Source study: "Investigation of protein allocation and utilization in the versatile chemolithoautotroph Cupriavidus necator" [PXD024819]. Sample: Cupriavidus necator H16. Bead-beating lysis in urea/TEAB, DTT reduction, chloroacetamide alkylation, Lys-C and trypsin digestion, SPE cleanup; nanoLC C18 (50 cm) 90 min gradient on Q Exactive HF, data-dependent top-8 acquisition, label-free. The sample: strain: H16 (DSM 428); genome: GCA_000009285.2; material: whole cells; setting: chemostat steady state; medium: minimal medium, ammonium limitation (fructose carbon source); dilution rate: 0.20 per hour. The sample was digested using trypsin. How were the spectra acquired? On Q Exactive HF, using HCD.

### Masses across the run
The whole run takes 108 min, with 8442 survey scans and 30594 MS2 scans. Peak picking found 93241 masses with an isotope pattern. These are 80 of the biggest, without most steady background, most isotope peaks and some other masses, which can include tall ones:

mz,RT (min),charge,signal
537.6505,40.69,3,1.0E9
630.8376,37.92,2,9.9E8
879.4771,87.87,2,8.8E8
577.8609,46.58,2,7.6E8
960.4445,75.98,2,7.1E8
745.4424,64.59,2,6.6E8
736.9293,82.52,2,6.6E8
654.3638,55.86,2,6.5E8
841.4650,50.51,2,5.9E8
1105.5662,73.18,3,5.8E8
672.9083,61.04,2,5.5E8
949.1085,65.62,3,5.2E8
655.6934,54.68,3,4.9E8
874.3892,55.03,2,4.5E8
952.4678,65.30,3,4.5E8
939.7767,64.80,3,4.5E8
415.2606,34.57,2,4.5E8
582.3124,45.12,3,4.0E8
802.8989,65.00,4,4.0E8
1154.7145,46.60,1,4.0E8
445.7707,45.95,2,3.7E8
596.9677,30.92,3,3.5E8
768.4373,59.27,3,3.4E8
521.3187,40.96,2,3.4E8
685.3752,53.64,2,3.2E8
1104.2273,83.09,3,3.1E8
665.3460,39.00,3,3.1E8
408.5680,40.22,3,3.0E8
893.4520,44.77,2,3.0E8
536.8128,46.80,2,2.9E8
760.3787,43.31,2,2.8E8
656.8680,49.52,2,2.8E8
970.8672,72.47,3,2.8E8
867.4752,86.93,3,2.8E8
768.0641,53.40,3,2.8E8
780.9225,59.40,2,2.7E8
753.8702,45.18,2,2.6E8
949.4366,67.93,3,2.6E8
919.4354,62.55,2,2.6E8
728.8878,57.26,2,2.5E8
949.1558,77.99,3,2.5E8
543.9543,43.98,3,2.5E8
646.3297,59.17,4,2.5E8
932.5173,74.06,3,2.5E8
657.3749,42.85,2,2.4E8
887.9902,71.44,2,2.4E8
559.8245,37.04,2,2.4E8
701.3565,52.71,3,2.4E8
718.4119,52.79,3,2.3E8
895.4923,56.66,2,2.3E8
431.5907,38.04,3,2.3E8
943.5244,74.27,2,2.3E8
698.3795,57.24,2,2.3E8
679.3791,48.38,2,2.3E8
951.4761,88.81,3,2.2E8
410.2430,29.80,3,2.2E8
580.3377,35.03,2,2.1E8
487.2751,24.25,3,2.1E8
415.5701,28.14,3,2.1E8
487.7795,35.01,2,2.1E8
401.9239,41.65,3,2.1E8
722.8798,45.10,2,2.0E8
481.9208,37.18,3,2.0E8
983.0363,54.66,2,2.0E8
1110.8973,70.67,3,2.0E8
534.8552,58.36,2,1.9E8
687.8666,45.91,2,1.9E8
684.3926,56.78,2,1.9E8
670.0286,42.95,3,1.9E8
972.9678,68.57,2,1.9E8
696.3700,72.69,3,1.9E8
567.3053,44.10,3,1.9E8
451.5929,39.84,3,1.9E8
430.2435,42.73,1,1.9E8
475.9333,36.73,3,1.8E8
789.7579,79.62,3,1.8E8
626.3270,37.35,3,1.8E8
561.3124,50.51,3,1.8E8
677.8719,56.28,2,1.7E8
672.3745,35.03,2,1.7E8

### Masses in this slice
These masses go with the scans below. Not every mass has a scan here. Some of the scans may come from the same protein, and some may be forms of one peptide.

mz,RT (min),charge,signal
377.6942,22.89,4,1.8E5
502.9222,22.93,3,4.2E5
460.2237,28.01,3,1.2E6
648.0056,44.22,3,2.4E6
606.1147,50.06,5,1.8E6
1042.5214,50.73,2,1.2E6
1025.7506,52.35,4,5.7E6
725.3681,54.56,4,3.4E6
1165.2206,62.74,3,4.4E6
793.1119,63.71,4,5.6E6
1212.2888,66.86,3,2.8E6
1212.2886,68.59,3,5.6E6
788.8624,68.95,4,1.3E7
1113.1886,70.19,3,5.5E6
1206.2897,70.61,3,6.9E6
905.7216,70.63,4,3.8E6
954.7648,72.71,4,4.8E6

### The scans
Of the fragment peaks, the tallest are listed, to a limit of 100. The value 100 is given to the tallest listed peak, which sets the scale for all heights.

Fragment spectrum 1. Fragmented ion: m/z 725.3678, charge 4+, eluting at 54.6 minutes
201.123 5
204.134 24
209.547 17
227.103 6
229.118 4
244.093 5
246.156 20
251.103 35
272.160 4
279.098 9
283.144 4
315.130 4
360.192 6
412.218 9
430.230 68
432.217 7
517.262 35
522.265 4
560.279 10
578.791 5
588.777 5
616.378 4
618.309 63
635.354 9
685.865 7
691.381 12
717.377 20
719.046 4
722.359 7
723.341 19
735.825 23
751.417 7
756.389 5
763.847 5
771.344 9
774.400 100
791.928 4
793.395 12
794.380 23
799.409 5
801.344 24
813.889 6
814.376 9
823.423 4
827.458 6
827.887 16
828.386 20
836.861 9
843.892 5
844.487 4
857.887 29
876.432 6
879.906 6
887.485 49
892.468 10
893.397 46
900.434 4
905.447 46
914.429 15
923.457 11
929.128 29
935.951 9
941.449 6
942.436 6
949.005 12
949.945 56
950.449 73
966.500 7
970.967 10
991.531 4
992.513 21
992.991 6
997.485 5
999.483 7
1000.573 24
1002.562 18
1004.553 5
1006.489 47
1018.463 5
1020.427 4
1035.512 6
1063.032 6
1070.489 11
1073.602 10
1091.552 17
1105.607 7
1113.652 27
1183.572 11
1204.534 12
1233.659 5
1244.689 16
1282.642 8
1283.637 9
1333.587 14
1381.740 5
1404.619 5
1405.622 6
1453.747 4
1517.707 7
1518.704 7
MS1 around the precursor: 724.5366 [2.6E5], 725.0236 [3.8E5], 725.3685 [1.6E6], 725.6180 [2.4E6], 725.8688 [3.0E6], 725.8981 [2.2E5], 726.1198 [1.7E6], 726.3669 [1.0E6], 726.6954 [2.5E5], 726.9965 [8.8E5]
Annotation:
| m/z | ion |
|---|---|
| 201.123 | int. VT |
| 204.134 | y2 |
| 227.103 | int. PE |
| 272.160 | b3 |
| 412.218 | y4-H2O |
| 430.230 | y4 |
| 517.262 | y5 |
| 618.309 | y6 |
| 691.381 | y13 2+ |
| 717.377 | b7 |
| 756.389 | y8-H2O |
| 774.400 | y8 |
| 827.887 | b15 2+ |
| 828.386 | b15 2+ iso1 |
| 876.432 | y24 3+ |
| 887.485 | y9 |
| 905.447 | y25 3+ |
| 929.128 | y26 3+ |
| 949.945 | b17 2+ |
| 950.449 | b17 2+ iso1 |
| 997.485 | b18-H2O 2+ |
| 1000.573 | y10 |
| 1006.489 | b18 2+ |
| 1018.463 | b10 |
| 1063.032 | b19 2+ |
| 1091.552 | b20 2+ |
| 1113.652 | y11 |
| 1204.534 | b11 |
| 1244.689 | y12 |
| 1283.637 | b24 2+ |
| 1381.740 | y13 |
| 1517.707 | b14 |
| 1518.704 | b14 iso1 |
Match: IASTMGRDEGWLAEHMLILGVTSPEGK (confidence 0.99)
Source protein: Phosphoenolpyruvate carboxykinase [GTP] (pepck, Q0K5F4)

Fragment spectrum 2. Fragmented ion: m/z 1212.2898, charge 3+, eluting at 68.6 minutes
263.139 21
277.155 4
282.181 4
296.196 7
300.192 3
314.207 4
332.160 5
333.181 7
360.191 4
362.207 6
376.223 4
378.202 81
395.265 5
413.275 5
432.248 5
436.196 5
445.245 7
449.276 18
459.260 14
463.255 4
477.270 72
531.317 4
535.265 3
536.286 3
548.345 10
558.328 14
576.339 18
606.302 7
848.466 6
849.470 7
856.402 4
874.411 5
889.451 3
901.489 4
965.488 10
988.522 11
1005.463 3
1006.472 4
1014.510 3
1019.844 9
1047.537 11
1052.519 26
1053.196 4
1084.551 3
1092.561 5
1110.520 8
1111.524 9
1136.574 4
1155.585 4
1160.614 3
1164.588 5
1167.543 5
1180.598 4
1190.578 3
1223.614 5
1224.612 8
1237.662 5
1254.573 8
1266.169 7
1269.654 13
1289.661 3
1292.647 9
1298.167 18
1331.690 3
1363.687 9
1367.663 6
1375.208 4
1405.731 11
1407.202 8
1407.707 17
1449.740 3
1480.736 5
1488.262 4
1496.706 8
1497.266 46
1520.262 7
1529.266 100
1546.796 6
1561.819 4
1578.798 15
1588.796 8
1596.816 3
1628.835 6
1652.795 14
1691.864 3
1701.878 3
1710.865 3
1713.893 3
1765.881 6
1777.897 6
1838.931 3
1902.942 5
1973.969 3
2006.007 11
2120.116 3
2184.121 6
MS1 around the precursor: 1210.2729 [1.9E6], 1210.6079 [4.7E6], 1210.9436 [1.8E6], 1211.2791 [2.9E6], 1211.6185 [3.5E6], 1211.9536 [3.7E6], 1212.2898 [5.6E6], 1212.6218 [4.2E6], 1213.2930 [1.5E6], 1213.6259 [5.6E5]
Annotation:
| m/z | ion |
|---|---|
| 263.139 | int. YV |
| 277.155 | int. LY |
| 282.181 | int. PIA |
| 296.196 | int. VVP |
| 332.160 | int. PFS |
| 360.191 | b3-H2O |
| 362.207 | int. YVV |
| 376.223 | int. LYV |
| 378.202 | b3 |
| 436.196 | y3 |
| 449.276 | a4 |
| 459.260 | b4-H2O |
| 477.270 | b4 |
| 535.265 | y4 |
| 548.345 | a5 |
| 558.328 | b5-H2O |
| 576.339 | b5 |
| 606.302 | y5 |
| 901.489 | y8-CH4SO |
| 965.488 | y8 |
| 988.522 | y9-CH4SO |
| 1052.519 | y9 |
| 1092.561 | y20 2+ |
| 1155.585 | y22-H2O 2+ |
| 1164.588 | y22 2+ |
| 1167.543 | y10 |
| 1190.578 | y11-CH4SO |
| 1237.662 | y24-CH4SO 2+ |
| 1254.573 | y11 |
| 1266.169 | y25-CH4SO 2+ |
| 1269.654 | y24 2+ |
| 1289.661 | y25-NH3 2+ |
| 1298.167 | y25 2+ |
| 1331.690 | y26-CH4SO 2+ |
| 1363.687 | y26 2+ |
| 1367.663 | y12 |
| 1375.208 | y27-CH4SO 2+ |
| 1407.202 | y27 2+ |
| 1407.707 | y27 2+ iso1 |
| 1449.740 | b14 |
| 1480.736 | y28 2+ |
| 1496.706 | y13 |
| 1497.266 | y29-CH4SO 2+ |
| 1520.262 | y29-H2O 2+ |
| 1529.266 | y29 2+ |
| 1546.796 | b15 |
| 1578.798 | y30 2+ |
| 1588.796 | y15-CH4SO |
| 1652.795 | y15 |
| 1701.878 | y16-CH4SO |
| 1765.881 | y16 |
| 1838.931 | y17-CH4SO |
| 1902.942 | y17 |
| 1973.969 | y18 |
| 2120.116 | y20-CH4SO |
| 2184.121 | y20 |
Match: TLYVVPFSMGPLGSPIAHIGVELSDSPYVAVNM[Oxidation]R as its M+2 isotope (confidence 0.99)
Source protein: Phosphoenolpyruvate carboxykinase [GTP] (pepck, Q0K5F4)

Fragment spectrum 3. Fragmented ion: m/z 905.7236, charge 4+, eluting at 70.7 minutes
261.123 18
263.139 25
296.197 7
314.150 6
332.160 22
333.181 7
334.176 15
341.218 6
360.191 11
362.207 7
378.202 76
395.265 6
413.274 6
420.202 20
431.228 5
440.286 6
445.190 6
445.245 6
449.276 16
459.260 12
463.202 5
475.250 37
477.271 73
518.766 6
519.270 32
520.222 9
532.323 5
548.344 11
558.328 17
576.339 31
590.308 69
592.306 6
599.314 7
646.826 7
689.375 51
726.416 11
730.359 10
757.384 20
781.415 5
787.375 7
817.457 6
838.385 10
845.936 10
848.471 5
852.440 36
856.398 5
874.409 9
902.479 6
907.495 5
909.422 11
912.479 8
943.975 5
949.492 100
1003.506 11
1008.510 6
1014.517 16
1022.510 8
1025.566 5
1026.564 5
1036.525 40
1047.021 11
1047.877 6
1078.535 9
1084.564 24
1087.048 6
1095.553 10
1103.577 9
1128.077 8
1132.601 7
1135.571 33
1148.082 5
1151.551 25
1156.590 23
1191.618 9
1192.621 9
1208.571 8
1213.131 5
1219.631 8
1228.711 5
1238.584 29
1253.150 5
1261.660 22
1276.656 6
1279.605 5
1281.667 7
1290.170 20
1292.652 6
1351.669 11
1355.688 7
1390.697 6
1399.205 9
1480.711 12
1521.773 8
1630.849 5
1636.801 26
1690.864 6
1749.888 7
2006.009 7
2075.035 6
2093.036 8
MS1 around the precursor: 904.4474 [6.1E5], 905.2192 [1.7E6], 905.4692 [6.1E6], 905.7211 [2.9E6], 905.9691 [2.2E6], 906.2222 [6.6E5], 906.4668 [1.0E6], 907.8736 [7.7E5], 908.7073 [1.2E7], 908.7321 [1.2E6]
Annotation:
| m/z | ion |
|---|---|
| 261.123 | int. PY |
| 263.139 | int. YV |
| 296.197 | int. VVP |
| 314.150 | int. PFS-H2O |
| 332.160 | int. PFS |
| 334.176 | int. YVA |
| 360.191 | b3-H2O |
| 362.207 | int. YVV |
| 378.202 | b3 |
| 420.202 | y3 |
| 431.228 | int. VPFS |
| 445.190 | int. ELSD |
| 449.276 | a4 |
| 459.260 | b4-H2O |
| 463.202 | int. PFSM |
| 475.250 | y8 2+ |
| 477.271 | b4 |
| 518.766 | y9 2+ |
| 519.270 | y4 |
| 520.222 | int. PFSMG |
| 532.323 | int. PIAHI |
| 548.344 | a5 |
| 558.328 | b5-H2O |
| 576.339 | b5 |
| 590.308 | y5 |
| 689.375 | y6 |
| 852.440 | y7 |
| 907.495 | b8 |
| 943.975 | y17 2+ |
| 949.492 | y8 |
| 1014.517 | y29 3+ |
| 1036.525 | y9 |
| 1084.564 | y20 2+ |
| 1095.553 | b10 |
| 1128.077 | y21 2+ |
| 1148.082 | y22-NH3 2+ |
| 1151.551 | y10 |
| 1156.590 | y22 2+ |
| 1213.131 | y23 2+ |
| 1238.584 | y11 |
| 1253.150 | y24-NH3 2+ |
| 1261.660 | y24 2+ |
| 1290.170 | y25 2+ |
| 1351.669 | y12 |
| 1355.688 | y26 2+ |
| 1390.697 | y27-NH3 2+ |
| 1399.205 | y27 2+ |
| 1480.711 | y13 |
| 1636.801 | y15 |
| 1749.888 | y16 |
Match: TLYVVPFSMGPLGSPIAHIGVELSDSPYVAVNMR as its M+3 isotope (confidence 0.99)
Source protein: Phosphoenolpyruvate carboxykinase [GTP] (pepck, Q0K5F4)

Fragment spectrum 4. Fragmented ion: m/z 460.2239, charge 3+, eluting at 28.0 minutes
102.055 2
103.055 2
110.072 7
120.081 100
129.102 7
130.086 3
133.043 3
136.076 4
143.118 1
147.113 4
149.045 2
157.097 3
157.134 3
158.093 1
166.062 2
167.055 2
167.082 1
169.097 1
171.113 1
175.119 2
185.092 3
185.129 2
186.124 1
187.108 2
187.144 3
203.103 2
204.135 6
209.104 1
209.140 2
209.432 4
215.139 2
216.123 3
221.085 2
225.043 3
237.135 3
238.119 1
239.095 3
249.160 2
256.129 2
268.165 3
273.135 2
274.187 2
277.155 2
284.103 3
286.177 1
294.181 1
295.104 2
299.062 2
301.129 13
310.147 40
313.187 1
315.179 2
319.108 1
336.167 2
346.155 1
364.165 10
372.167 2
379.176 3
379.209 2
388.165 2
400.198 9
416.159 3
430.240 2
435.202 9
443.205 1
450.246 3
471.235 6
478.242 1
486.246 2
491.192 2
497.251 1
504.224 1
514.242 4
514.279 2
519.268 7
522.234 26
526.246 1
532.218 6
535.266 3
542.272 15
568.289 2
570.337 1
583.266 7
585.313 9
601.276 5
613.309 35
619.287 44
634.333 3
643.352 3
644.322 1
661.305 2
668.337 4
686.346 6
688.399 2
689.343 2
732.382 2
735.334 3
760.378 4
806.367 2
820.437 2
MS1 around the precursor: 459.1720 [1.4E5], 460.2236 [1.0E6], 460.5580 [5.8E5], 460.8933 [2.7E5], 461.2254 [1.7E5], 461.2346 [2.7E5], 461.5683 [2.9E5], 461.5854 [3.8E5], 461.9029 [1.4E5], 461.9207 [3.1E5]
Annotation:
| m/z | ion |
|---|---|
| 110.072 | immonium H |
| 120.081 | immonium F |
| 129.102 | y1-H2O |
| 130.086 | y1-NH3 |
| 133.043 | immonium C(cam) |
| 136.076 | immonium Y |
| 143.118 | int. VA-CO |
| 147.113 | y1 |
| 157.097 | int. PS-CO |
| 167.082 | int. PS-H2O |
| 171.113 | int. VA |
| 185.092 | int. PS |
| 186.124 | y2-H2O |
| 187.108 | y2-NH3 |
| 204.135 | y2 |
| 209.140 | int. HV-CO |
| 237.135 | int. HV |
| 238.119 | int. PSA-H2O |
| 256.129 | int. PSA |
| 273.135 | a2 |
| 301.129 | b2 |
| 310.147 | y6 2+ |
| 313.187 | int. VAAA |
| 319.108 | int. SAC[Carbamidomethyl] |
| 346.155 | y3-H2O |
| 364.165 | y3 |
| 379.209 | int. HVAA |
| 400.198 | b3 |
| 416.159 | int. PSAC[Carbamidomethyl] |
| 435.202 | y4 |
| 471.235 | b4 |
| 504.224 | y5-H2O |
| 514.279 | a5 |
| 522.234 | y5 |
| 542.272 | b5 |
| 585.313 | a6 |
| 601.276 | y6-H2O |
| 613.309 | b6 |
| 619.287 | y6 |
| 732.382 | a7 |
| 760.378 | b7 |
Match: YHVAAAFPSAC[Carbamidomethyl]GK (confidence 0.99)
Source protein: Phosphoenolpyruvate carboxykinase [GTP] (pepck, Q0K5F4)

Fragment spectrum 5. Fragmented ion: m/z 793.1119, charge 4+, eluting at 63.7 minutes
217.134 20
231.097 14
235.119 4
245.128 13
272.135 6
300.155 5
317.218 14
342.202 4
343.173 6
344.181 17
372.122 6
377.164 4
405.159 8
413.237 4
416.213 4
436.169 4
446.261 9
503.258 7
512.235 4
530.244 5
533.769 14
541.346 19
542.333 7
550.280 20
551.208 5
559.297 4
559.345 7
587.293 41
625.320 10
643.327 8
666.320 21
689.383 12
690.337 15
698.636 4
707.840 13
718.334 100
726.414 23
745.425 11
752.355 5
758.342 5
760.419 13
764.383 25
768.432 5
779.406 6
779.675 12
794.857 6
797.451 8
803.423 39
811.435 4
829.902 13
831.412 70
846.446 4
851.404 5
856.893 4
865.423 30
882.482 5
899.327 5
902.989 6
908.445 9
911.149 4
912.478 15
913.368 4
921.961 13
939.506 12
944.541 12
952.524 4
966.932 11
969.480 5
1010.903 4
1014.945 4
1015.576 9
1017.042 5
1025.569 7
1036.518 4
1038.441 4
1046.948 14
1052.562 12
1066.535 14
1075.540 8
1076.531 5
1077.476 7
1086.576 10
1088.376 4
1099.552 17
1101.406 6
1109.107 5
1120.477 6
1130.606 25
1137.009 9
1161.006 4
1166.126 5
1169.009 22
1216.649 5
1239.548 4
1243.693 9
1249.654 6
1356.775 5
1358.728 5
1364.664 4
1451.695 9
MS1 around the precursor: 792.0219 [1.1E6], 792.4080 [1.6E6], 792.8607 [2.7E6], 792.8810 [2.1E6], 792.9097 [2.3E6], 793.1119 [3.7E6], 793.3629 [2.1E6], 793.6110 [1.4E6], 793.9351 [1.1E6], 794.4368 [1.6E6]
Annotation:
| m/z | ion |
|---|---|
| 272.135 | b2 |
| 300.155 | int. ELG |
| 317.218 | y3 |
| 405.159 | int. PFC[Carbamidomethyl] |
| 413.237 | int. LELG |
| 416.213 | b7 2+ |
| 446.261 | y4 |
| 559.297 | a5 |
| 559.345 | y5 |
| 587.293 | b5 |
| 625.320 | y10 2+ |
| 690.337 | a6 |
| 718.334 | b6 |
| 745.425 | y6 |
| 779.675 | y19 3+ |
| 803.423 | a7 |
| 831.412 | b7 |
| 856.893 | y14 2+ |
| 882.482 | y7 |
| 939.506 | y8 |
| 966.932 | y16 2+ |
| 1014.945 | y17-CH4SO 2+ |
| 1038.441 | y17-NH3 2+ |
| 1046.948 | y17 2+ |
| 1075.540 | b9 |
| 1086.576 | y9 |
| 1120.477 | y18 2+ |
| 1137.009 | y19-CH4SO 2+ |
| 1169.009 | y19 2+ |
| 1364.664 | y11 |
| 1451.695 | y12 |
Match: RDPFAMLPFC[Carbamidomethyl]GYNM[Oxidation]SDYFGHWLELGK as its M+2 isotope (confidence 0.99)
Source protein: Phosphoenolpyruvate carboxykinase [GTP] (pepck, Q0K5F4)

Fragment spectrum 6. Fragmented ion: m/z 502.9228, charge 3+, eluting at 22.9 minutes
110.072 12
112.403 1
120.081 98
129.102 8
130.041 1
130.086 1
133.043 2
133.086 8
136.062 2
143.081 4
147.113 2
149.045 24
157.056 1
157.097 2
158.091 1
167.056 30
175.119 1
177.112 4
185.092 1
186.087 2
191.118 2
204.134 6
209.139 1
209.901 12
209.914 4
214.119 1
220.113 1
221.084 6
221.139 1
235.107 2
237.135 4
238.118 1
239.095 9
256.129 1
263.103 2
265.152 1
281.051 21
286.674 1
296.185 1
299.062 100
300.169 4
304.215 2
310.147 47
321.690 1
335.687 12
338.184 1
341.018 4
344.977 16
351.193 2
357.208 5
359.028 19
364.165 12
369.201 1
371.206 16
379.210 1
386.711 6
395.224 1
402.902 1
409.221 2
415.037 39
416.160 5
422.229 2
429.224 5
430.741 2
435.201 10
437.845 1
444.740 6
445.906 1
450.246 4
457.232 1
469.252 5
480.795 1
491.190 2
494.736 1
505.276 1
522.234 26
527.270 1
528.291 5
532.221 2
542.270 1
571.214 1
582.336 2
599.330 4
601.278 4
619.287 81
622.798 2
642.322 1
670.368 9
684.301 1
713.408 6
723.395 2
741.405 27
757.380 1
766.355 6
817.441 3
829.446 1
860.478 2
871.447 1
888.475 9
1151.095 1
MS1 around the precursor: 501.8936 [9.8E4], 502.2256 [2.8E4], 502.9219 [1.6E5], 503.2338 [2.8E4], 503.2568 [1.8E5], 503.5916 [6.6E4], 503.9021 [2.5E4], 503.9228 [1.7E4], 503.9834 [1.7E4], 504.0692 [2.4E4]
Against scan 4, the neutral mass is about 128.10 Da heavier. The peaks in common include that scan's y1, y2, y3, y4, y5, y6 and y6 2+. Moved by the same mass: scan 4's b2 to 429.224 (b3 here), b3 to 528.291 (b4 here), b4 to 599.330 (b5 here), b5 to 670.368 (b6 here), b6 to 741.405 (b7 here).
Annotation:
| m/z | ion |
|---|---|
| 110.072 | immonium H |
| 120.081 | immonium F |
| 129.102 | y1-H2O |
| 130.086 | y1-NH3 |
| 133.043 | immonium C(cam) |
| 143.081 | int. AA |
| 147.113 | y1 |
| 157.097 | int. PS-CO |
| 185.092 | int. PS |
| 204.134 | y2 |
| 209.139 | int. HV-CO |
| 214.119 | int. AAA |
| 237.135 | int. HV |
| 238.118 | int. PSA-H2O |
| 256.129 | int. PSA |
| 300.169 | b5 2+ |
| 310.147 | y6 2+ |
| 335.687 | b6 2+ |
| 364.165 | y3 |
| 371.206 | b7 2+ |
| 379.210 | int. HVAA |
| 416.160 | int. PSAC[Carbamidomethyl] |
| 429.224 | b3 |
| 435.201 | y4 |
| 444.740 | b8 2+ |
| 522.234 | y5 |
| 528.291 | b4 |
| 599.330 | b5 |
| 601.278 | y6-H2O |
| 619.287 | y6 |
| 670.368 | b6 |
| 713.408 | a7 |
| 723.395 | b7-H2O |
| 741.405 | b7 |
| 766.355 | y7 |
| 860.478 | a8 |
| 871.447 | b8-NH3 |
| 888.475 | b8 |
Match: KYHVAAAFPSAC[Carbamidomethyl]GK (confidence 0.99)
Source protein: Phosphoenolpyruvate carboxykinase [GTP] (pepck, Q0K5F4)

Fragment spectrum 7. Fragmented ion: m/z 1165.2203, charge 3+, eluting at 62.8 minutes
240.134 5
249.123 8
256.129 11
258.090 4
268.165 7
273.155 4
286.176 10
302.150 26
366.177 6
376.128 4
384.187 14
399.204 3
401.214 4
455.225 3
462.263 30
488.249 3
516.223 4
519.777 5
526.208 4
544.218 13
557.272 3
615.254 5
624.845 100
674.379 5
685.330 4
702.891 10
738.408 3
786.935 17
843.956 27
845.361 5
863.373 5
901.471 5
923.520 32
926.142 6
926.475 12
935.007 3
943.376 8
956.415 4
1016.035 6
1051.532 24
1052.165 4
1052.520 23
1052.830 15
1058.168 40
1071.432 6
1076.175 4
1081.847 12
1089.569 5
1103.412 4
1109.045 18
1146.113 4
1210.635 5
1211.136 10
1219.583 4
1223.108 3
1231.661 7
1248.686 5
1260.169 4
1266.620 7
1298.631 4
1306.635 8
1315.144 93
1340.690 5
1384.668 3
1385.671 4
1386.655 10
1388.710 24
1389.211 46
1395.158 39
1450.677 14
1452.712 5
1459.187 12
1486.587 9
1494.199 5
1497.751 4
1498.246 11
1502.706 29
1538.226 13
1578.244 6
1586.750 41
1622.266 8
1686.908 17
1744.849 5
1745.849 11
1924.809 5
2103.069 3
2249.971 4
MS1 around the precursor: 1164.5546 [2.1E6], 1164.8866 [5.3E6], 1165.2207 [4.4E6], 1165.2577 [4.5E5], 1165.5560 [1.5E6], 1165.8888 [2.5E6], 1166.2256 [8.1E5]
Annotation:
| m/z | ion |
|---|---|
| 240.134 | int. APA |
| 249.123 | b2 |
| 256.129 | int. PAS |
| 258.090 | int. C[Carbamidomethyl]P |
| 302.150 | b3-H2O |
| 376.128 | int. SQC[Carbamidomethyl] |
| 384.187 | int. PASQ |
| 399.204 | b4-H2O |
| 462.263 | y8 2+ |
| 488.249 | b5 |
| 519.777 | y9 2+ |
| 544.218 | int. PASQC[Carbamidomethyl] |
| 557.272 | b6-H2O |
| 624.845 | y11 2+ |
| 674.379 | y12 2+ |
| 685.330 | b7-H2O |
| 702.891 | y13 2+ |
| 738.408 | y14 2+ |
| 786.935 | y15 2+ |
| 843.956 | y16 2+ |
| 845.361 | b8-H2O |
| 863.373 | b8 |
| 901.471 | y17 2+ |
| 923.520 | y8 |
| 1051.532 | y19 2+ |
| 1058.168 | y29 3+ |
| 1081.847 | y30 3+ |
| 1109.045 | y20 2+ |
| 1223.108 | y22 2+ |
| 1231.661 | y11-NH3 |
| 1248.686 | y11 |
| 1266.620 | y23 2+ |
| 1306.635 | y24-NH3 2+ |
| 1315.144 | y24 2+ |
| 1386.655 | y25-NH3 2+ |
| 1395.158 | y25 2+ |
| 1450.677 | y26-NH3 2+ |
| 1459.187 | y26 2+ |
| 1494.199 | y27-NH3 2+ |
| 1502.706 | y27 2+ |
| 1538.226 | y28 2+ |
| 1578.244 | y29-NH3 2+ |
| 1586.750 | y29 2+ |
| 1622.266 | y30 2+ |
| 1686.908 | y16 |
Match: FTAPASQC[Carbamidomethyl]PSIDDNWDNPAGVPIDAFIFGGRR as its M+2 isotope (confidence 0.99)
Source protein: Phosphoenolpyruvate carboxykinase [GTP] (pepck, Q0K5F4)

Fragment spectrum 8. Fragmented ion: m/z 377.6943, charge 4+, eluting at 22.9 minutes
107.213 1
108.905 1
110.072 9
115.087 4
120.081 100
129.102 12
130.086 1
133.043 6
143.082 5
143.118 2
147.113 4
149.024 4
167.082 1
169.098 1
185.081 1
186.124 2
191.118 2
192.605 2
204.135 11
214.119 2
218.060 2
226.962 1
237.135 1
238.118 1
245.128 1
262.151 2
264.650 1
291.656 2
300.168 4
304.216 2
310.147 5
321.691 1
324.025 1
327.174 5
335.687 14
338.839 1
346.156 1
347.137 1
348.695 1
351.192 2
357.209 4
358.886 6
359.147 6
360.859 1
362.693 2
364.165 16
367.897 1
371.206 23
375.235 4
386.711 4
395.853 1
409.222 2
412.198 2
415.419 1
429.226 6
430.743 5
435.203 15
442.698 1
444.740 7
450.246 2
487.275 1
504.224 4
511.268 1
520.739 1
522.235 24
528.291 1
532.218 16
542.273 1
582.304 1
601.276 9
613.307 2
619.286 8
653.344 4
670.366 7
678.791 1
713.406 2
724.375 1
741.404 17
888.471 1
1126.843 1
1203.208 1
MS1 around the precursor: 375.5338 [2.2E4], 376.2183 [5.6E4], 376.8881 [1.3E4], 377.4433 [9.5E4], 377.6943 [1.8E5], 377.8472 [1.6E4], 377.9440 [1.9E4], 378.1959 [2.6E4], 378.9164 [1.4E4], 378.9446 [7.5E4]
Annotation:
| m/z | ion |
|---|---|
| 110.072 | immonium H |
| 115.087 | int. AA-CO |
| 120.081 | immonium F |
| 129.102 | y1-H2O |
| 130.086 | y1-NH3 |
| 133.043 | immonium C(cam) |
| 143.082 | int. AA |
| 147.113 | y1 |
| 186.124 | y2-H2O |
| 204.135 | y2 |
| 214.119 | int. AAA |
| 218.060 | int. C[Carbamidomethyl]G |
| 237.135 | int. HV |
| 245.128 | int. FP |
| 264.650 | b4 2+ |
| 291.656 | b5-NH3 2+ |
| 300.168 | b5 2+ |
| 310.147 | y6 2+ |
| 327.174 | b6-NH3 2+ |
| 335.687 | b6 2+ |
| 346.156 | y3-H2O |
| 347.137 | y3-NH3 |
| 362.693 | b7-NH3 2+ |
| 364.165 | y3 |
| 371.206 | b7 2+ |
| 412.198 | b3-NH3 |
| 429.226 | b3 |
| 435.203 | y4 |
| 444.740 | b8 2+ |
| 504.224 | y5-H2O |
| 511.268 | b4-NH3 |
| 522.235 | y5 |
| 528.291 | b4 |
| 582.304 | b5-NH3 |
| 601.276 | y6-H2O |
| 619.286 | y6 |
| 653.344 | b6-NH3 |
| 670.366 | b6 |
| 713.406 | a7 |
| 724.375 | b7-NH3 |
| 741.404 | b7 |
| 888.471 | b8 |
Match: KYHVAAAFPSAC[Carbamidomethyl]GK as its M+1 isotope (confidence 0.99)
Source protein: Phosphoenolpyruvate carboxykinase [GTP] (pepck, Q0K5F4)

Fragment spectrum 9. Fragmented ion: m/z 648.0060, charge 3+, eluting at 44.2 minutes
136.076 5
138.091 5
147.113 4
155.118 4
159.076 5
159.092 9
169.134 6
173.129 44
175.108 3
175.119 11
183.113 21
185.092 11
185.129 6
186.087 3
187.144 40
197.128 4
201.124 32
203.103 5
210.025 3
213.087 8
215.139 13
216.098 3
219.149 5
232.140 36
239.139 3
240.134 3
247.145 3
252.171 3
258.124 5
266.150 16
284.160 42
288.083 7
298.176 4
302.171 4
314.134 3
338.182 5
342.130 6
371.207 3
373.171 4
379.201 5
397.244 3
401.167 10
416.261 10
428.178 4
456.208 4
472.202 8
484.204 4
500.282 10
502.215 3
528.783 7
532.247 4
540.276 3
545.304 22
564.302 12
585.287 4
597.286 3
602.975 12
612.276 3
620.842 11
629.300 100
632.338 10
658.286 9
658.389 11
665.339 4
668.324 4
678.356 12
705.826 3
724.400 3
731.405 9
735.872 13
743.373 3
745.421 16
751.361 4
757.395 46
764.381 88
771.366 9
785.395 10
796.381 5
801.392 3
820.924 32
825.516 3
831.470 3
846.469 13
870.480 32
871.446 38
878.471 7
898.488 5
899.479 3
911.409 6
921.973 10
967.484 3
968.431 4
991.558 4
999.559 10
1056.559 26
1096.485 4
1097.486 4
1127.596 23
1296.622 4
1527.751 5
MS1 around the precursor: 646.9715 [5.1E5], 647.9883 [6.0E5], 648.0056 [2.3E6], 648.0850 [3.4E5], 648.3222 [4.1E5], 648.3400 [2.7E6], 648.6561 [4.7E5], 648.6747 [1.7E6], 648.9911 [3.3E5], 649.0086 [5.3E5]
Annotation:
| m/z | ion |
|---|---|
| 159.092 | immonium W |
| 173.129 | a2 |
| 175.108 | int. TT-CO |
| 175.119 | y1 |
| 183.113 | b2-H2O |
| 185.092 | int. TT-H2O |
| 185.129 | int. IA |
| 186.087 | int. GQ |
| 187.144 | int. TI-CO |
| 197.128 | int. TI-H2O |
| 201.124 | b2 |
| 203.103 | int. TT |
| 215.139 | int. TI |
| 232.140 | y2 |
| 258.124 | int. AW |
| 284.160 | b3-H2O |
| 288.083 | int. GDD |
| 302.171 | b3 |
| 371.207 | int. IAW |
| 379.201 | y7 2+ |
| 397.244 | b4-H2O |
| 401.167 | int. IGDD |
| 528.783 | y9 2+ |
| 532.247 | y5 |
| 564.302 | y10 2+ |
| 612.276 | y6-NH3 |
| 620.842 | y11 2+ |
| 629.300 | y6 |
| 678.356 | y12 2+ |
| 735.872 | y13 2+ |
| 757.395 | y7 |
| 764.381 | y14 2+ |
| 820.924 | y15 2+ |
| 870.480 | y8 |
| 871.446 | y16 2+ |
| 921.973 | y17 2+ |
| 1056.559 | y9 |
| 1127.596 | y10 |
| 1527.751 | y14 |
Match: VTTIGDDIAWIKPGQDGR (confidence 0.99)
Source protein: Phosphoenolpyruvate carboxykinase [GTP] (pepck, Q0K5F4)

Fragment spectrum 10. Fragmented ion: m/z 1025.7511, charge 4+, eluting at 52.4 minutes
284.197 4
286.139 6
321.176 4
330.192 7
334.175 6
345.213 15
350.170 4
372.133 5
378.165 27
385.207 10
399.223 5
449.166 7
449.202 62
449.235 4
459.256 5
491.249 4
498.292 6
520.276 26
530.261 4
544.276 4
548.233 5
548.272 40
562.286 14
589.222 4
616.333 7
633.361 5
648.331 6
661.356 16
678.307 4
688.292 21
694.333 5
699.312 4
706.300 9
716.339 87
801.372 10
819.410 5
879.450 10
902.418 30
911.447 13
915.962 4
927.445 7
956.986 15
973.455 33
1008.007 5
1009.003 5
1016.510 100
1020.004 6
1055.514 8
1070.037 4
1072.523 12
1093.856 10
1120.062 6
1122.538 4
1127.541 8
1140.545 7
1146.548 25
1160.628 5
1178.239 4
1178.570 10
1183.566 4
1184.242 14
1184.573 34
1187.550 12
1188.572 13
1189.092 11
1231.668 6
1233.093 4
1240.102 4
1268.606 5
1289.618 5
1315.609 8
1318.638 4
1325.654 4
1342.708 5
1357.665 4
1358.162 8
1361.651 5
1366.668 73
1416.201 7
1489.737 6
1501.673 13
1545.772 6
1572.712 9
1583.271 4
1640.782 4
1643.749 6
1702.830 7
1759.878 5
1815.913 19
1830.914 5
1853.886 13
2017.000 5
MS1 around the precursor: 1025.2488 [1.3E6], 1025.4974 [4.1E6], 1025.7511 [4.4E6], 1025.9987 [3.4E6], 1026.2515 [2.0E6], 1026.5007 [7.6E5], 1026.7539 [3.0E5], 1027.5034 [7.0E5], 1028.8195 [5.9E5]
Annotation:
| m/z | ion |
|---|---|
| 286.139 | int. DVA |
| 334.175 | b3 |
| 345.213 | y3 |
| 372.133 | int. PC[Carbamidomethyl]N |
| 378.165 | int. VYD |
| 385.207 | int. DVLG |
| 449.166 | int. N[Deamidated]GEF |
| 449.202 | b4 |
| 459.256 | y4 |
| 491.249 | int. YDVL |
| 520.276 | a5 |
| 530.261 | b5-H2O |
| 548.272 | b5 |
| 633.361 | a6 |
| 661.356 | b6 |
| 694.333 | int. PC[Carbamidomethyl]VHTV |
| 699.312 | y6-NH3 |
| 716.339 | y6 |
| 902.418 | y7 |
| 911.447 | y25 3+ |
| 927.445 | y17 2+ |
| 973.455 | y8 |
| 1020.004 | y19 2+ |
| 1055.514 | y29 3+ |
| 1072.523 | y9 |
| 1093.856 | y30 3+ |
| 1120.062 | y21 2+ |
| 1127.541 | y31 3+ |
| 1146.548 | y32 3+ |
| 1184.242 | y33 3+ |
| 1184.573 | y33 3+ iso1 |
| 1187.550 | y10 |
| 1315.609 | y11 |
| 1357.665 | y25-H2O 2+ |
| 1358.162 | y25-NH3 2+ |
| 1366.668 | precursor 3+ |
| 1416.201 | y26 2+ |
| 1489.737 | y27 2+ |
| 1501.673 | y13 |
| 1572.712 | y14 |
| 1643.749 | y15 |
| 1853.886 | y17 |
Match: AVYDVLGTN[Deamidated]GEFVPC[Carbamidomethyl]VHTVGKPLAAGEQDVAWPC[Carbamidomethyl]NPTK as its M+2 isotope (confidence 0.60) or AVYDVLGTNGEFVPC[Carbamidomethyl]VHTVGKPLAAGEQDVAWPC[Carbamidomethyl]NPTK as its M+3 isotope (confidence 0.25)
A deamidated peptide is hard to tell from a heavier isotope of the unmodified one.
Source protein: Phosphoenolpyruvate carboxykinase [GTP] (pepck, Q0K5F4)

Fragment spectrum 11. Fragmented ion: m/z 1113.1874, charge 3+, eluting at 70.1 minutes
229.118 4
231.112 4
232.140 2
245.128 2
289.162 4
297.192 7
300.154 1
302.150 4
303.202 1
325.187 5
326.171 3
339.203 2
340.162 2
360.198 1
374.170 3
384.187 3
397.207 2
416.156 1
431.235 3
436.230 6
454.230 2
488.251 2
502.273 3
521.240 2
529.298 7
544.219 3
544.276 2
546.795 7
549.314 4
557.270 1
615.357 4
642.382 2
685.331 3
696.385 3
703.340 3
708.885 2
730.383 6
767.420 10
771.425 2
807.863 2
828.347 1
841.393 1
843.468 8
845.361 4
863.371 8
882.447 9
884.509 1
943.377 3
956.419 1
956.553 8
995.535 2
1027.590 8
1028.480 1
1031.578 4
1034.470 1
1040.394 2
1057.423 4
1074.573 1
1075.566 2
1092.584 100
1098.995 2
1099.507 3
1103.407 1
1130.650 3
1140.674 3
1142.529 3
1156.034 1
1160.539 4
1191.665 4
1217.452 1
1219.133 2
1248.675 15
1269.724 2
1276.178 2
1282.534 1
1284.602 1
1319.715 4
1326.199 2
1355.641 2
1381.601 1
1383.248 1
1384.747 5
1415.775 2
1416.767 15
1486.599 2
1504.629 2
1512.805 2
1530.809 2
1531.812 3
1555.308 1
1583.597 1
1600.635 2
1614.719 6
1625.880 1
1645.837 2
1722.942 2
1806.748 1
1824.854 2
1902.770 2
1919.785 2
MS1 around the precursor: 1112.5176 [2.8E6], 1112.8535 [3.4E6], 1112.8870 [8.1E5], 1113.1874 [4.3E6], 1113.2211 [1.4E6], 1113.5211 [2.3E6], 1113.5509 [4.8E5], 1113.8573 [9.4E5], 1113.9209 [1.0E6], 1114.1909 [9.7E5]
Annotation:
| m/z | ion |
|---|---|
| 229.118 | int. ID |
| 231.112 | b2-H2O |
| 232.140 | y2 |
| 289.162 | y3 |
| 300.154 | int. IDA |
| 302.150 | b3-H2O |
| 325.187 | int. PAGV |
| 326.171 | int. PID |
| 340.162 | int. NPAG |
| 384.187 | int. PASQ |
| 397.207 | int. PIDA |
| 416.156 | int. DNW |
| 436.230 | y4 |
| 488.251 | b5 |
| 544.219 | int. PASQC[Carbamidomethyl] |
| 544.276 | int. PIDAF |
| 546.795 | y10 2+ |
| 549.314 | y5 |
| 557.270 | b6-H2O |
| 685.331 | b7-H2O |
| 696.385 | y6 |
| 703.340 | b7 |
| 708.885 | y14 2+ |
| 767.420 | y7 |
| 845.361 | b8-H2O |
| 863.371 | b8 |
| 882.447 | y8 |
| 995.535 | y9 |
| 1074.573 | y10-H2O |
| 1075.566 | y10-NH3 |
| 1092.584 | y10 |
| 1142.529 | b11-H2O |
| 1160.539 | b11 |
| 1248.675 | y12 |
| 1319.715 | y13 |
| 1416.767 | y14 |
| 1504.629 | b14 |
| 1512.805 | y15-H2O |
| 1530.809 | y15 |
| 1531.812 | y15 iso1 |
| 1645.837 | y16 |
| 1902.770 | b17-NH3 |
| 1919.785 | b17 |
Match: FTAPASQC[Carbamidomethyl]PSIDDNWDNPAGVPIDAFIFGGR as its M+2 isotope (confidence 0.99)
Source protein: Phosphoenolpyruvate carboxykinase [GTP] (pepck, Q0K5F4)

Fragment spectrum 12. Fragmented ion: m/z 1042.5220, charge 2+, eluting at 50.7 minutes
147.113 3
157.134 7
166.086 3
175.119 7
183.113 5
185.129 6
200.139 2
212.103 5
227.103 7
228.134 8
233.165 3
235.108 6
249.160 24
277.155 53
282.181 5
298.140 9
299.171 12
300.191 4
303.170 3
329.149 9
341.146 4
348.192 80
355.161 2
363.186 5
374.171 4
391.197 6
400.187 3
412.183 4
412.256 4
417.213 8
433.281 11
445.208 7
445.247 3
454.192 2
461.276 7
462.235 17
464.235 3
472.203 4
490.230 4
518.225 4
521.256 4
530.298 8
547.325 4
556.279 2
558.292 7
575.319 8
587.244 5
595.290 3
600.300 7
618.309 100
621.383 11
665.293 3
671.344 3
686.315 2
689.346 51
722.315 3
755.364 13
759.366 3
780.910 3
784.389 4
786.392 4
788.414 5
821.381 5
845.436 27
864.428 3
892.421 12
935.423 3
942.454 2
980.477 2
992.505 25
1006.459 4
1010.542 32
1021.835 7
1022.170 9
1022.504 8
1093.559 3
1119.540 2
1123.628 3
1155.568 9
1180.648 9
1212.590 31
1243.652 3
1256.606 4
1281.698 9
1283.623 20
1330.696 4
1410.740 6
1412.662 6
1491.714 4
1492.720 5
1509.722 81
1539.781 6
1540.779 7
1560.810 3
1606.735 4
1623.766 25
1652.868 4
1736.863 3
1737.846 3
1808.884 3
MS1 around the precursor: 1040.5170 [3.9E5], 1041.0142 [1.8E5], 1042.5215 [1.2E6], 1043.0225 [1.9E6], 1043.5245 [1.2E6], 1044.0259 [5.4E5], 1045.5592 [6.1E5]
Annotation:
| m/z | ion |
|---|---|
| 147.113 | y1 |
| 157.134 | int. AI-CO |
| 185.129 | int. AI |
| 200.139 | int. IN-CO |
| 212.103 | int. NP |
| 227.103 | int. PE |
| 228.134 | int. IN |
| 235.108 | int. YA |
| 249.160 | a2 |
| 277.155 | b2 |
| 298.140 | int. PEA |
| 299.171 | int. AIN |
| 341.146 | int. NPE |
| 348.192 | b3 |
| 355.161 | int. PEAG |
| 363.186 | y3 |
| 412.183 | int. NPEA |
| 433.281 | a4 |
| 461.276 | b4 |
| 462.235 | int. YAIN |
| 464.235 | y4 |
| 472.203 | int. PGTSE |
| 518.225 | int. PEAGY |
| 521.256 | y5 |
| 547.325 | a5 |
| 558.292 | b5-NH3 |
| 575.319 | b5 |
| 600.300 | y6-H2O |
| 618.309 | y6 |
| 665.293 | int. PEAGYF |
| 689.346 | y7 |
| 755.364 | y15 2+ |
| 784.389 | b7-NH3 |
| 788.414 | y8 |
| 845.436 | y9 |
| 992.505 | y10 |
| 1155.568 | y11 |
| 1212.590 | y12 |
| 1283.623 | y13 |
| 1412.662 | y14 |
| 1491.714 | y15-H2O |
| 1492.720 | y15-H2O iso1 |
| 1509.722 | y15 |
| 1606.735 | y16-NH3 |
| 1623.766 | y16 |
| 1736.863 | y17 |
| 1808.884 | b18 |
Match: LYAINPEAGYFGVAPGTSEK (confidence 0.99)
Source protein: Phosphoenolpyruvate carboxykinase [GTP] (pepck, Q0K5F4)

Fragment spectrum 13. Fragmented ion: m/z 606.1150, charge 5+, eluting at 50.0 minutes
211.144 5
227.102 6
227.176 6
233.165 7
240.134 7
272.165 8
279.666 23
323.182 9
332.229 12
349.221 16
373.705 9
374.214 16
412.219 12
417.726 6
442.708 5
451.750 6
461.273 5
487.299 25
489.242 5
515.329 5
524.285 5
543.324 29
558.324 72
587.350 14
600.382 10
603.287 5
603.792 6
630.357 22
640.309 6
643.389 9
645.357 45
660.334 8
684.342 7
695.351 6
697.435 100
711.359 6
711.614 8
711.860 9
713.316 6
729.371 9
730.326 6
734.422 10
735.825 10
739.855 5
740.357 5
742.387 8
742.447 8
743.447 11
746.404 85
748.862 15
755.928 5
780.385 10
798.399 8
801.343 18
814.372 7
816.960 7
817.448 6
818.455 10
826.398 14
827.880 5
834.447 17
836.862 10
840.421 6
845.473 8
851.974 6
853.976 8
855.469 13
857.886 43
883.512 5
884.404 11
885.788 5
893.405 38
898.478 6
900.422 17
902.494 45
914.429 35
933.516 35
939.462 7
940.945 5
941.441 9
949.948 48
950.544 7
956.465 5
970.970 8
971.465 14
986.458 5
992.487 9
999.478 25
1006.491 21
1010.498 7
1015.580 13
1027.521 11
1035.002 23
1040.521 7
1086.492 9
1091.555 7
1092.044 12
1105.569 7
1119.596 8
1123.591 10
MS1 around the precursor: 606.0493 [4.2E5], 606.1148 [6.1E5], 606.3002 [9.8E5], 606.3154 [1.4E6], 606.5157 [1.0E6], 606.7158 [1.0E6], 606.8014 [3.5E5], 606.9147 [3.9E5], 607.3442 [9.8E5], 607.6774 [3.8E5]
Against scan 1, this peptide measures about 128.10 Da heavier. Recurring here: that scan's b15 2+, b17 2+ and b18 2+. Shifted by that mass: scan 1's y2 to 332.229 (y3 here), y4 to 558.324 (y5 here), y5 to 645.357 (y6 here), y6 to 746.404 (y7 here), y8 to 902.494 (y9 here).
Annotation:
| m/z | ion |
|---|---|
| 279.666 | y5 2+ |
| 323.182 | y6 2+ |
| 332.229 | y3 |
| 373.705 | y7 2+ |
| 412.219 | int. PEGK |
| 451.750 | y9 2+ |
| 461.273 | y4 |
| 558.324 | y5 |
| 645.357 | y6 |
| 729.371 | y7-NH3 |
| 746.404 | y7 |
| 827.880 | b15 2+ |
| 845.473 | y8 |
| 855.469 | y16 2+ |
| 884.404 | b16-H2O 2+ |
| 893.405 | b16 2+ |
| 902.494 | y9 |
| 940.945 | b17-H2O 2+ |
| 941.441 | b17-NH3 2+ |
| 949.948 | b17 2+ |
| 1006.491 | b18 2+ |
| 1015.580 | y10 |
Match: IASTMGRDEGWLAEHMLILGVTSPEGKK (confidence 0.90)
Source protein: Phosphoenolpyruvate carboxykinase [GTP] (pepck, Q0K5F4)
Probably co-isolated: IAAALHEQVWPLLAAGR (3+), giving y4 374.214, y5 487.299, y6 600.382, y7 697.435, b8 834.447, y8 883.512, b9 933.516, b10 1119.596

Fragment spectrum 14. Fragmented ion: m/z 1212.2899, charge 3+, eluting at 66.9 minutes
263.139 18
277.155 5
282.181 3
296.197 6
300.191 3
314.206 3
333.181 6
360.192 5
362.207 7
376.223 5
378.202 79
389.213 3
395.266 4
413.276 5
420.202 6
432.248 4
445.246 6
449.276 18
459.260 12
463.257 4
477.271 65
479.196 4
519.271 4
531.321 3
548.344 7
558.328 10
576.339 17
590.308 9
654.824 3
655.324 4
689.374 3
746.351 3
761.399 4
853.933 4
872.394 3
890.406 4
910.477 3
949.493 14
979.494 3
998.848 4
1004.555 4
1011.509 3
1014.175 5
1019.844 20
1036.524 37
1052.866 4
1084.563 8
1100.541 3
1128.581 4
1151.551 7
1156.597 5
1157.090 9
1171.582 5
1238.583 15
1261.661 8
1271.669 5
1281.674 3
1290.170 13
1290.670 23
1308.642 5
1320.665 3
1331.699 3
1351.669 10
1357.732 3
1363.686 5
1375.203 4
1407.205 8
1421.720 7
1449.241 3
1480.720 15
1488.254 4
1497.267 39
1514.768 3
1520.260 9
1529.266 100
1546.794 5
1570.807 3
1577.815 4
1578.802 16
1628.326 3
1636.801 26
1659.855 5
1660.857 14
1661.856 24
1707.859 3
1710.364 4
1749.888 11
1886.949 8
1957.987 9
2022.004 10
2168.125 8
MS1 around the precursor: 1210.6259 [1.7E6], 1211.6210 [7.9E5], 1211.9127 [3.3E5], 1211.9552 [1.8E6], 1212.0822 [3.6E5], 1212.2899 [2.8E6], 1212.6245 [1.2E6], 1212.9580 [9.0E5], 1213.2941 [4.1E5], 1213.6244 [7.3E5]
Annotation:
| m/z | ion |
|---|---|
| 263.139 | int. YV |
| 277.155 | int. LY |
| 282.181 | int. PIA |
| 296.197 | int. VVP |
| 360.192 | b3-H2O |
| 362.207 | int. YVV |
| 376.223 | int. LYV |
| 378.202 | b3 |
| 420.202 | y3 |
| 449.276 | a4 |
| 459.260 | b4-H2O |
| 477.271 | b4 |
| 479.196 | int. PFSM[Oxidation] |
| 519.271 | y4 |
| 548.344 | a5 |
| 558.328 | b5-H2O |
| 576.339 | b5 |
| 590.308 | y5 |
| 689.374 | y6 |
| 949.493 | y8 |
| 979.494 | y18 2+ |
| 1036.524 | y9 |
| 1084.563 | y20 2+ |
| 1151.551 | y10 |
| 1156.597 | y22 2+ |
| 1157.090 | y22 2+ iso1 |
| 1238.583 | y11 |
| 1261.661 | y24 2+ |
| 1290.170 | y25 2+ |
| 1290.670 | y25 2+ iso1 |
| 1351.669 | y12 |
| 1363.686 | y26 2+ |
| 1375.203 | y27-CH4SO 2+ |
| 1407.205 | y27 2+ |
| 1480.720 | y13 |
| 1497.267 | y29-CH4SO 2+ |
| 1520.260 | y29-H2O 2+ |
| 1529.266 | y29 2+ |
| 1546.794 | y30-CH4SO 2+ |
| 1578.802 | y30 2+ |
| 1628.326 | y31 2+ |
| 1636.801 | y15 |
| 1749.888 | y16 |
| 1886.949 | y17 |
| 1957.987 | y18 |
| 2168.125 | y20 |
Match: TLYVVPFSM[Oxidation]GPLGSPIAHIGVELSDSPYVAVNMR as its M+2 isotope (confidence 0.99)
Source protein: Phosphoenolpyruvate carboxykinase [GTP] (pepck, Q0K5F4)

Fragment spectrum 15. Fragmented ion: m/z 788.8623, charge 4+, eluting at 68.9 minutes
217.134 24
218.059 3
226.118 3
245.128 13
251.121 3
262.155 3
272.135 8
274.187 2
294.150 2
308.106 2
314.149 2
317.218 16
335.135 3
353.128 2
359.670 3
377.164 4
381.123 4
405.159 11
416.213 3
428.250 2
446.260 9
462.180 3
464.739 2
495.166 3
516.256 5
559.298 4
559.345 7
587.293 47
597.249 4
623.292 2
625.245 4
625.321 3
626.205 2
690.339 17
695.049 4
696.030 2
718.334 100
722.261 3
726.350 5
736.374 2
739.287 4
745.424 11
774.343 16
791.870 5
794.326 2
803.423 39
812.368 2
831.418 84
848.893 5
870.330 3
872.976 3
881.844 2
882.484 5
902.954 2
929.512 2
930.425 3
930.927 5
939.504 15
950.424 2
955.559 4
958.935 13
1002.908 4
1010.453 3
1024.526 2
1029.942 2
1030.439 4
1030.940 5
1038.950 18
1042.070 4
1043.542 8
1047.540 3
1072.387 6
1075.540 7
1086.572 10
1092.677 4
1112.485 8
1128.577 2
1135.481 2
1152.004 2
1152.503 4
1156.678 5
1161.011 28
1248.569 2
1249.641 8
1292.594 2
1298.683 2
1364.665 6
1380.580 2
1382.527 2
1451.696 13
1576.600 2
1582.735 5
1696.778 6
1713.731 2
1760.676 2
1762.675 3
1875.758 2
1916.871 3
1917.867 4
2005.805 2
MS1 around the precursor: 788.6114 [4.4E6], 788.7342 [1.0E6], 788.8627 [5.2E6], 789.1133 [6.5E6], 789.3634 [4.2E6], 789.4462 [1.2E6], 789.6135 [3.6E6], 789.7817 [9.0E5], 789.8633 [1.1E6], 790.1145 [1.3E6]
Annotation:
| m/z | ion |
|---|---|
| 217.134 | int. PF-CO |
| 218.059 | int. C[Carbamidomethyl]G |
| 245.128 | int. PF |
| 272.135 | b2 |
| 294.150 | b5 2+ |
| 308.106 | int. FC[Carbamidomethyl] |
| 317.218 | y3 |
| 335.135 | int. GYN |
| 359.670 | b6 2+ |
| 381.123 | int. C[Carbamidomethyl]GY |
| 405.159 | int. PFC[Carbamidomethyl] |
| 416.213 | b7 2+ |
| 428.250 | y4-H2O |
| 446.260 | y4 |
| 462.180 | int. PFC[Carbamidomethyl]G |
| 464.739 | b8 2+ |
| 495.166 | int. C[Carbamidomethyl]GYN |
| 516.256 | b4 |
| 559.298 | a5 |
| 559.345 | y5 |
| 587.293 | b5 |
| 625.245 | int. PFC[Carbamidomethyl]GY |
| 625.321 | y10 2+ |
| 690.339 | a6 |
| 718.334 | b6 |
| 726.350 | y12 2+ |
| 739.287 | int. PFC[Carbamidomethyl]GYN |
| 745.424 | y6 |
| 774.343 | y19 3+ |
| 791.870 | y13 2+ |
| 803.423 | a7 |
| 831.418 | b7 |
| 848.893 | y14 2+ |
| 882.484 | y7 |
| 930.425 | y15 2+ |
| 930.927 | y15 2+ iso1 |
| 939.504 | y8 |
| 950.424 | y16-NH3 2+ |
| 958.935 | y16 2+ |
| 1029.942 | y17-H2O 2+ |
| 1030.439 | y17-NH3 2+ |
| 1030.940 | y17-NH3 2+ iso1 |
| 1038.950 | y17 2+ |
| 1047.540 | a9 |
| 1075.540 | b9 |
| 1086.572 | y9 |
| 1112.485 | y18 2+ |
| 1135.481 | b19 2+ |
| 1152.004 | y19-H2O 2+ |
| 1152.503 | y19-NH3 2+ |
| 1161.011 | y19 2+ |
| 1249.641 | y10 |
| 1292.594 | b11 |
| 1364.665 | y11 |
| 1451.696 | y12 |
| 1582.735 | y13 |
| 1696.778 | y14 |
| 1916.871 | y16 |
| 1917.867 | y16 iso1 |
Match: RDPFAMLPFC[Carbamidomethyl]GYNMSDYFGHWLELGK as its M+1 isotope (confidence 0.99)
Source protein: Phosphoenolpyruvate carboxykinase [GTP] (pepck, Q0K5F4)

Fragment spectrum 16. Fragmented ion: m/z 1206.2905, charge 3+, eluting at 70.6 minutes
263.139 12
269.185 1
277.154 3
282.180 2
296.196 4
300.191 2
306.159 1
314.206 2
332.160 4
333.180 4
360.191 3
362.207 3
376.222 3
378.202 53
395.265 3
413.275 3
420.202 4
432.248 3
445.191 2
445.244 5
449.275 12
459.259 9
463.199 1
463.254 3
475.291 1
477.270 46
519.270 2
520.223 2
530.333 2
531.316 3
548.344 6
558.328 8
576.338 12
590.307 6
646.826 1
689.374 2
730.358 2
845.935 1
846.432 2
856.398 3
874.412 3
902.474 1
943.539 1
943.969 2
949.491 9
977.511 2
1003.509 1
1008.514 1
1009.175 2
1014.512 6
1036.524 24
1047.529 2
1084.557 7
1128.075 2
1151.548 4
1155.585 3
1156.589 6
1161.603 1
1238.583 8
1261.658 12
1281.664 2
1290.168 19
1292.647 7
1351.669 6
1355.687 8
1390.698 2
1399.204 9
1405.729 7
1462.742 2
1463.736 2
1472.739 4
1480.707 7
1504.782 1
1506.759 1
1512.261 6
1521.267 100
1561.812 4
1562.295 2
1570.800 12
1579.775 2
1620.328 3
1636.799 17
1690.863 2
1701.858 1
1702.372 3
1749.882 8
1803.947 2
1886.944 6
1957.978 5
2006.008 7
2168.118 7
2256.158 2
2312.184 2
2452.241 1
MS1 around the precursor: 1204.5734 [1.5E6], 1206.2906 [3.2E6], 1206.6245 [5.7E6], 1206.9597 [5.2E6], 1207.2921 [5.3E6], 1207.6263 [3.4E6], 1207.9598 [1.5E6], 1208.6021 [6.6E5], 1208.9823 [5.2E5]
Annotation:
| m/z | ion |
|---|---|
| 263.139 | int. YV |
| 277.154 | int. LY |
| 282.180 | int. PIA |
| 296.196 | int. VVP |
| 306.159 | y2 |
| 332.160 | int. PFS |
| 360.191 | b3-H2O |
| 362.207 | int. YVV |
| 376.222 | int. LYV |
| 378.202 | b3 |
| 420.202 | y3 |
| 445.191 | int. ELSD |
| 449.275 | a4 |
| 459.259 | b4-H2O |
| 463.199 | int. PFSM |
| 475.291 | int. LYVV |
| 477.270 | b4 |
| 519.270 | y4 |
| 520.223 | int. PFSMG |
| 548.344 | a5 |
| 558.328 | b5-H2O |
| 576.338 | b5 |
| 590.307 | y5 |
| 689.374 | y6 |
| 943.969 | y17 2+ |
| 949.491 | y8 |
| 1036.524 | y9 |
| 1084.557 | y20 2+ |
| 1128.075 | y21 2+ |
| 1151.548 | y10 |
| 1156.589 | y22 2+ |
| 1238.583 | y11 |
| 1261.658 | y24 2+ |
| 1281.664 | y25-NH3 2+ |
| 1290.168 | y25 2+ |
| 1351.669 | y12 |
| 1355.687 | y26 2+ |
| 1390.698 | y27-NH3 2+ |
| 1399.204 | y27 2+ |
| 1463.736 | y28-H2O 2+ |
| 1472.739 | y28 2+ |
| 1480.707 | y13 |
| 1512.261 | y29-H2O 2+ |
| 1521.267 | y29 2+ |
| 1562.295 | y30-NH3 2+ |
| 1570.800 | y30 2+ |
| 1579.775 | y14 |
| 1620.328 | y31 2+ |
| 1636.799 | y15 |
| 1701.858 | y32 2+ |
| 1702.372 | y32 2+ iso1 |
| 1749.882 | y16 |
| 1886.944 | y17 |
| 1957.978 | y18 |
| 2168.118 | y20 |
| 2312.184 | y22 |
Match: TLYVVPFSMGPLGSPIAHIGVELSDSPYVAVNMR (confidence 0.99)
Source protein: Phosphoenolpyruvate carboxykinase [GTP] (pepck, Q0K5F4)

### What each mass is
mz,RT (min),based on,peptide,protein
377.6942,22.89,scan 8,KYHVAAAFPSAC[Carbamidomethyl]GK as its M+1 isotope,pepck
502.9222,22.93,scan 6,KYHVAAAFPSAC[Carbamidomethyl]GK,pepck
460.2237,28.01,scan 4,YHVAAAFPSAC[Carbamidomethyl]GK,pepck
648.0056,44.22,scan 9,VTTIGDDIAWIKPGQDGR,pepck
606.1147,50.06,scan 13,IASTMGRDEGWLAEHMLILGVTSPEGKK,pepck
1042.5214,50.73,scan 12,LYAINPEAGYFGVAPGTSEK,pepck
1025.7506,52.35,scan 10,AVYDVLGTN[Deamidated]GEFVPC[Carbamidomethyl]VHTVGKPLAAGEQDVAWPC[Carbamidomethyl]NPTK as its M+2 isotope (uncertain),pepck
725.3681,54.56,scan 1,IASTMGRDEGWLAEHMLILGVTSPEGK,pepck
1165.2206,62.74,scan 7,FTAPASQC[Carbamidomethyl]PSIDDNWDNPAGVPIDAFIFGGRR as its M+2 isotope,pepck
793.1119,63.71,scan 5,RDPFAMLPFC[Carbamidomethyl]GYNM[Oxidation]SDYFGHWLELGK as its M+2 isotope,pepck
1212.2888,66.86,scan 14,TLYVVPFSM[Oxidation]GPLGSPIAHIGVELSDSPYVAVNMR as its M+2 isotope,pepck
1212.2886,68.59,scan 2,TLYVVPFSMGPLGSPIAHIGVELSDSPYVAVNM[Oxidation]R as its M+2 isotope,pepck
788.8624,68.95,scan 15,RDPFAMLPFC[Carbamidomethyl]GYNMSDYFGHWLELGK as its M+1 isotope,pepck
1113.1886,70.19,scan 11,FTAPASQC[Carbamidomethyl]PSIDDNWDNPAGVPIDAFIFGGR as its M+2 isotope,pepck
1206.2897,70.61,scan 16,TLYVVPFSMGPLGSPIAHIGVELSDSPYVAVNMR,pepck
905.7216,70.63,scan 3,TLYVVPFSMGPLGSPIAHIGVELSDSPYVAVNMR as its M+3 isotope,pepck
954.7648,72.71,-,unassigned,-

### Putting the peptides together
- Scans 1, 2, 3, 4, 5, 6, 7, 8, 9, 10, 11, 12, 13, 14, 15 and 16: 11 peptides of Phosphoenolpyruvate carboxykinase [GTP] (pepck, Q0K5F4). These scans cover residues 128-161, 169-206, 239-279, 296-333, 399-430 and 470-495 of its 618 residues.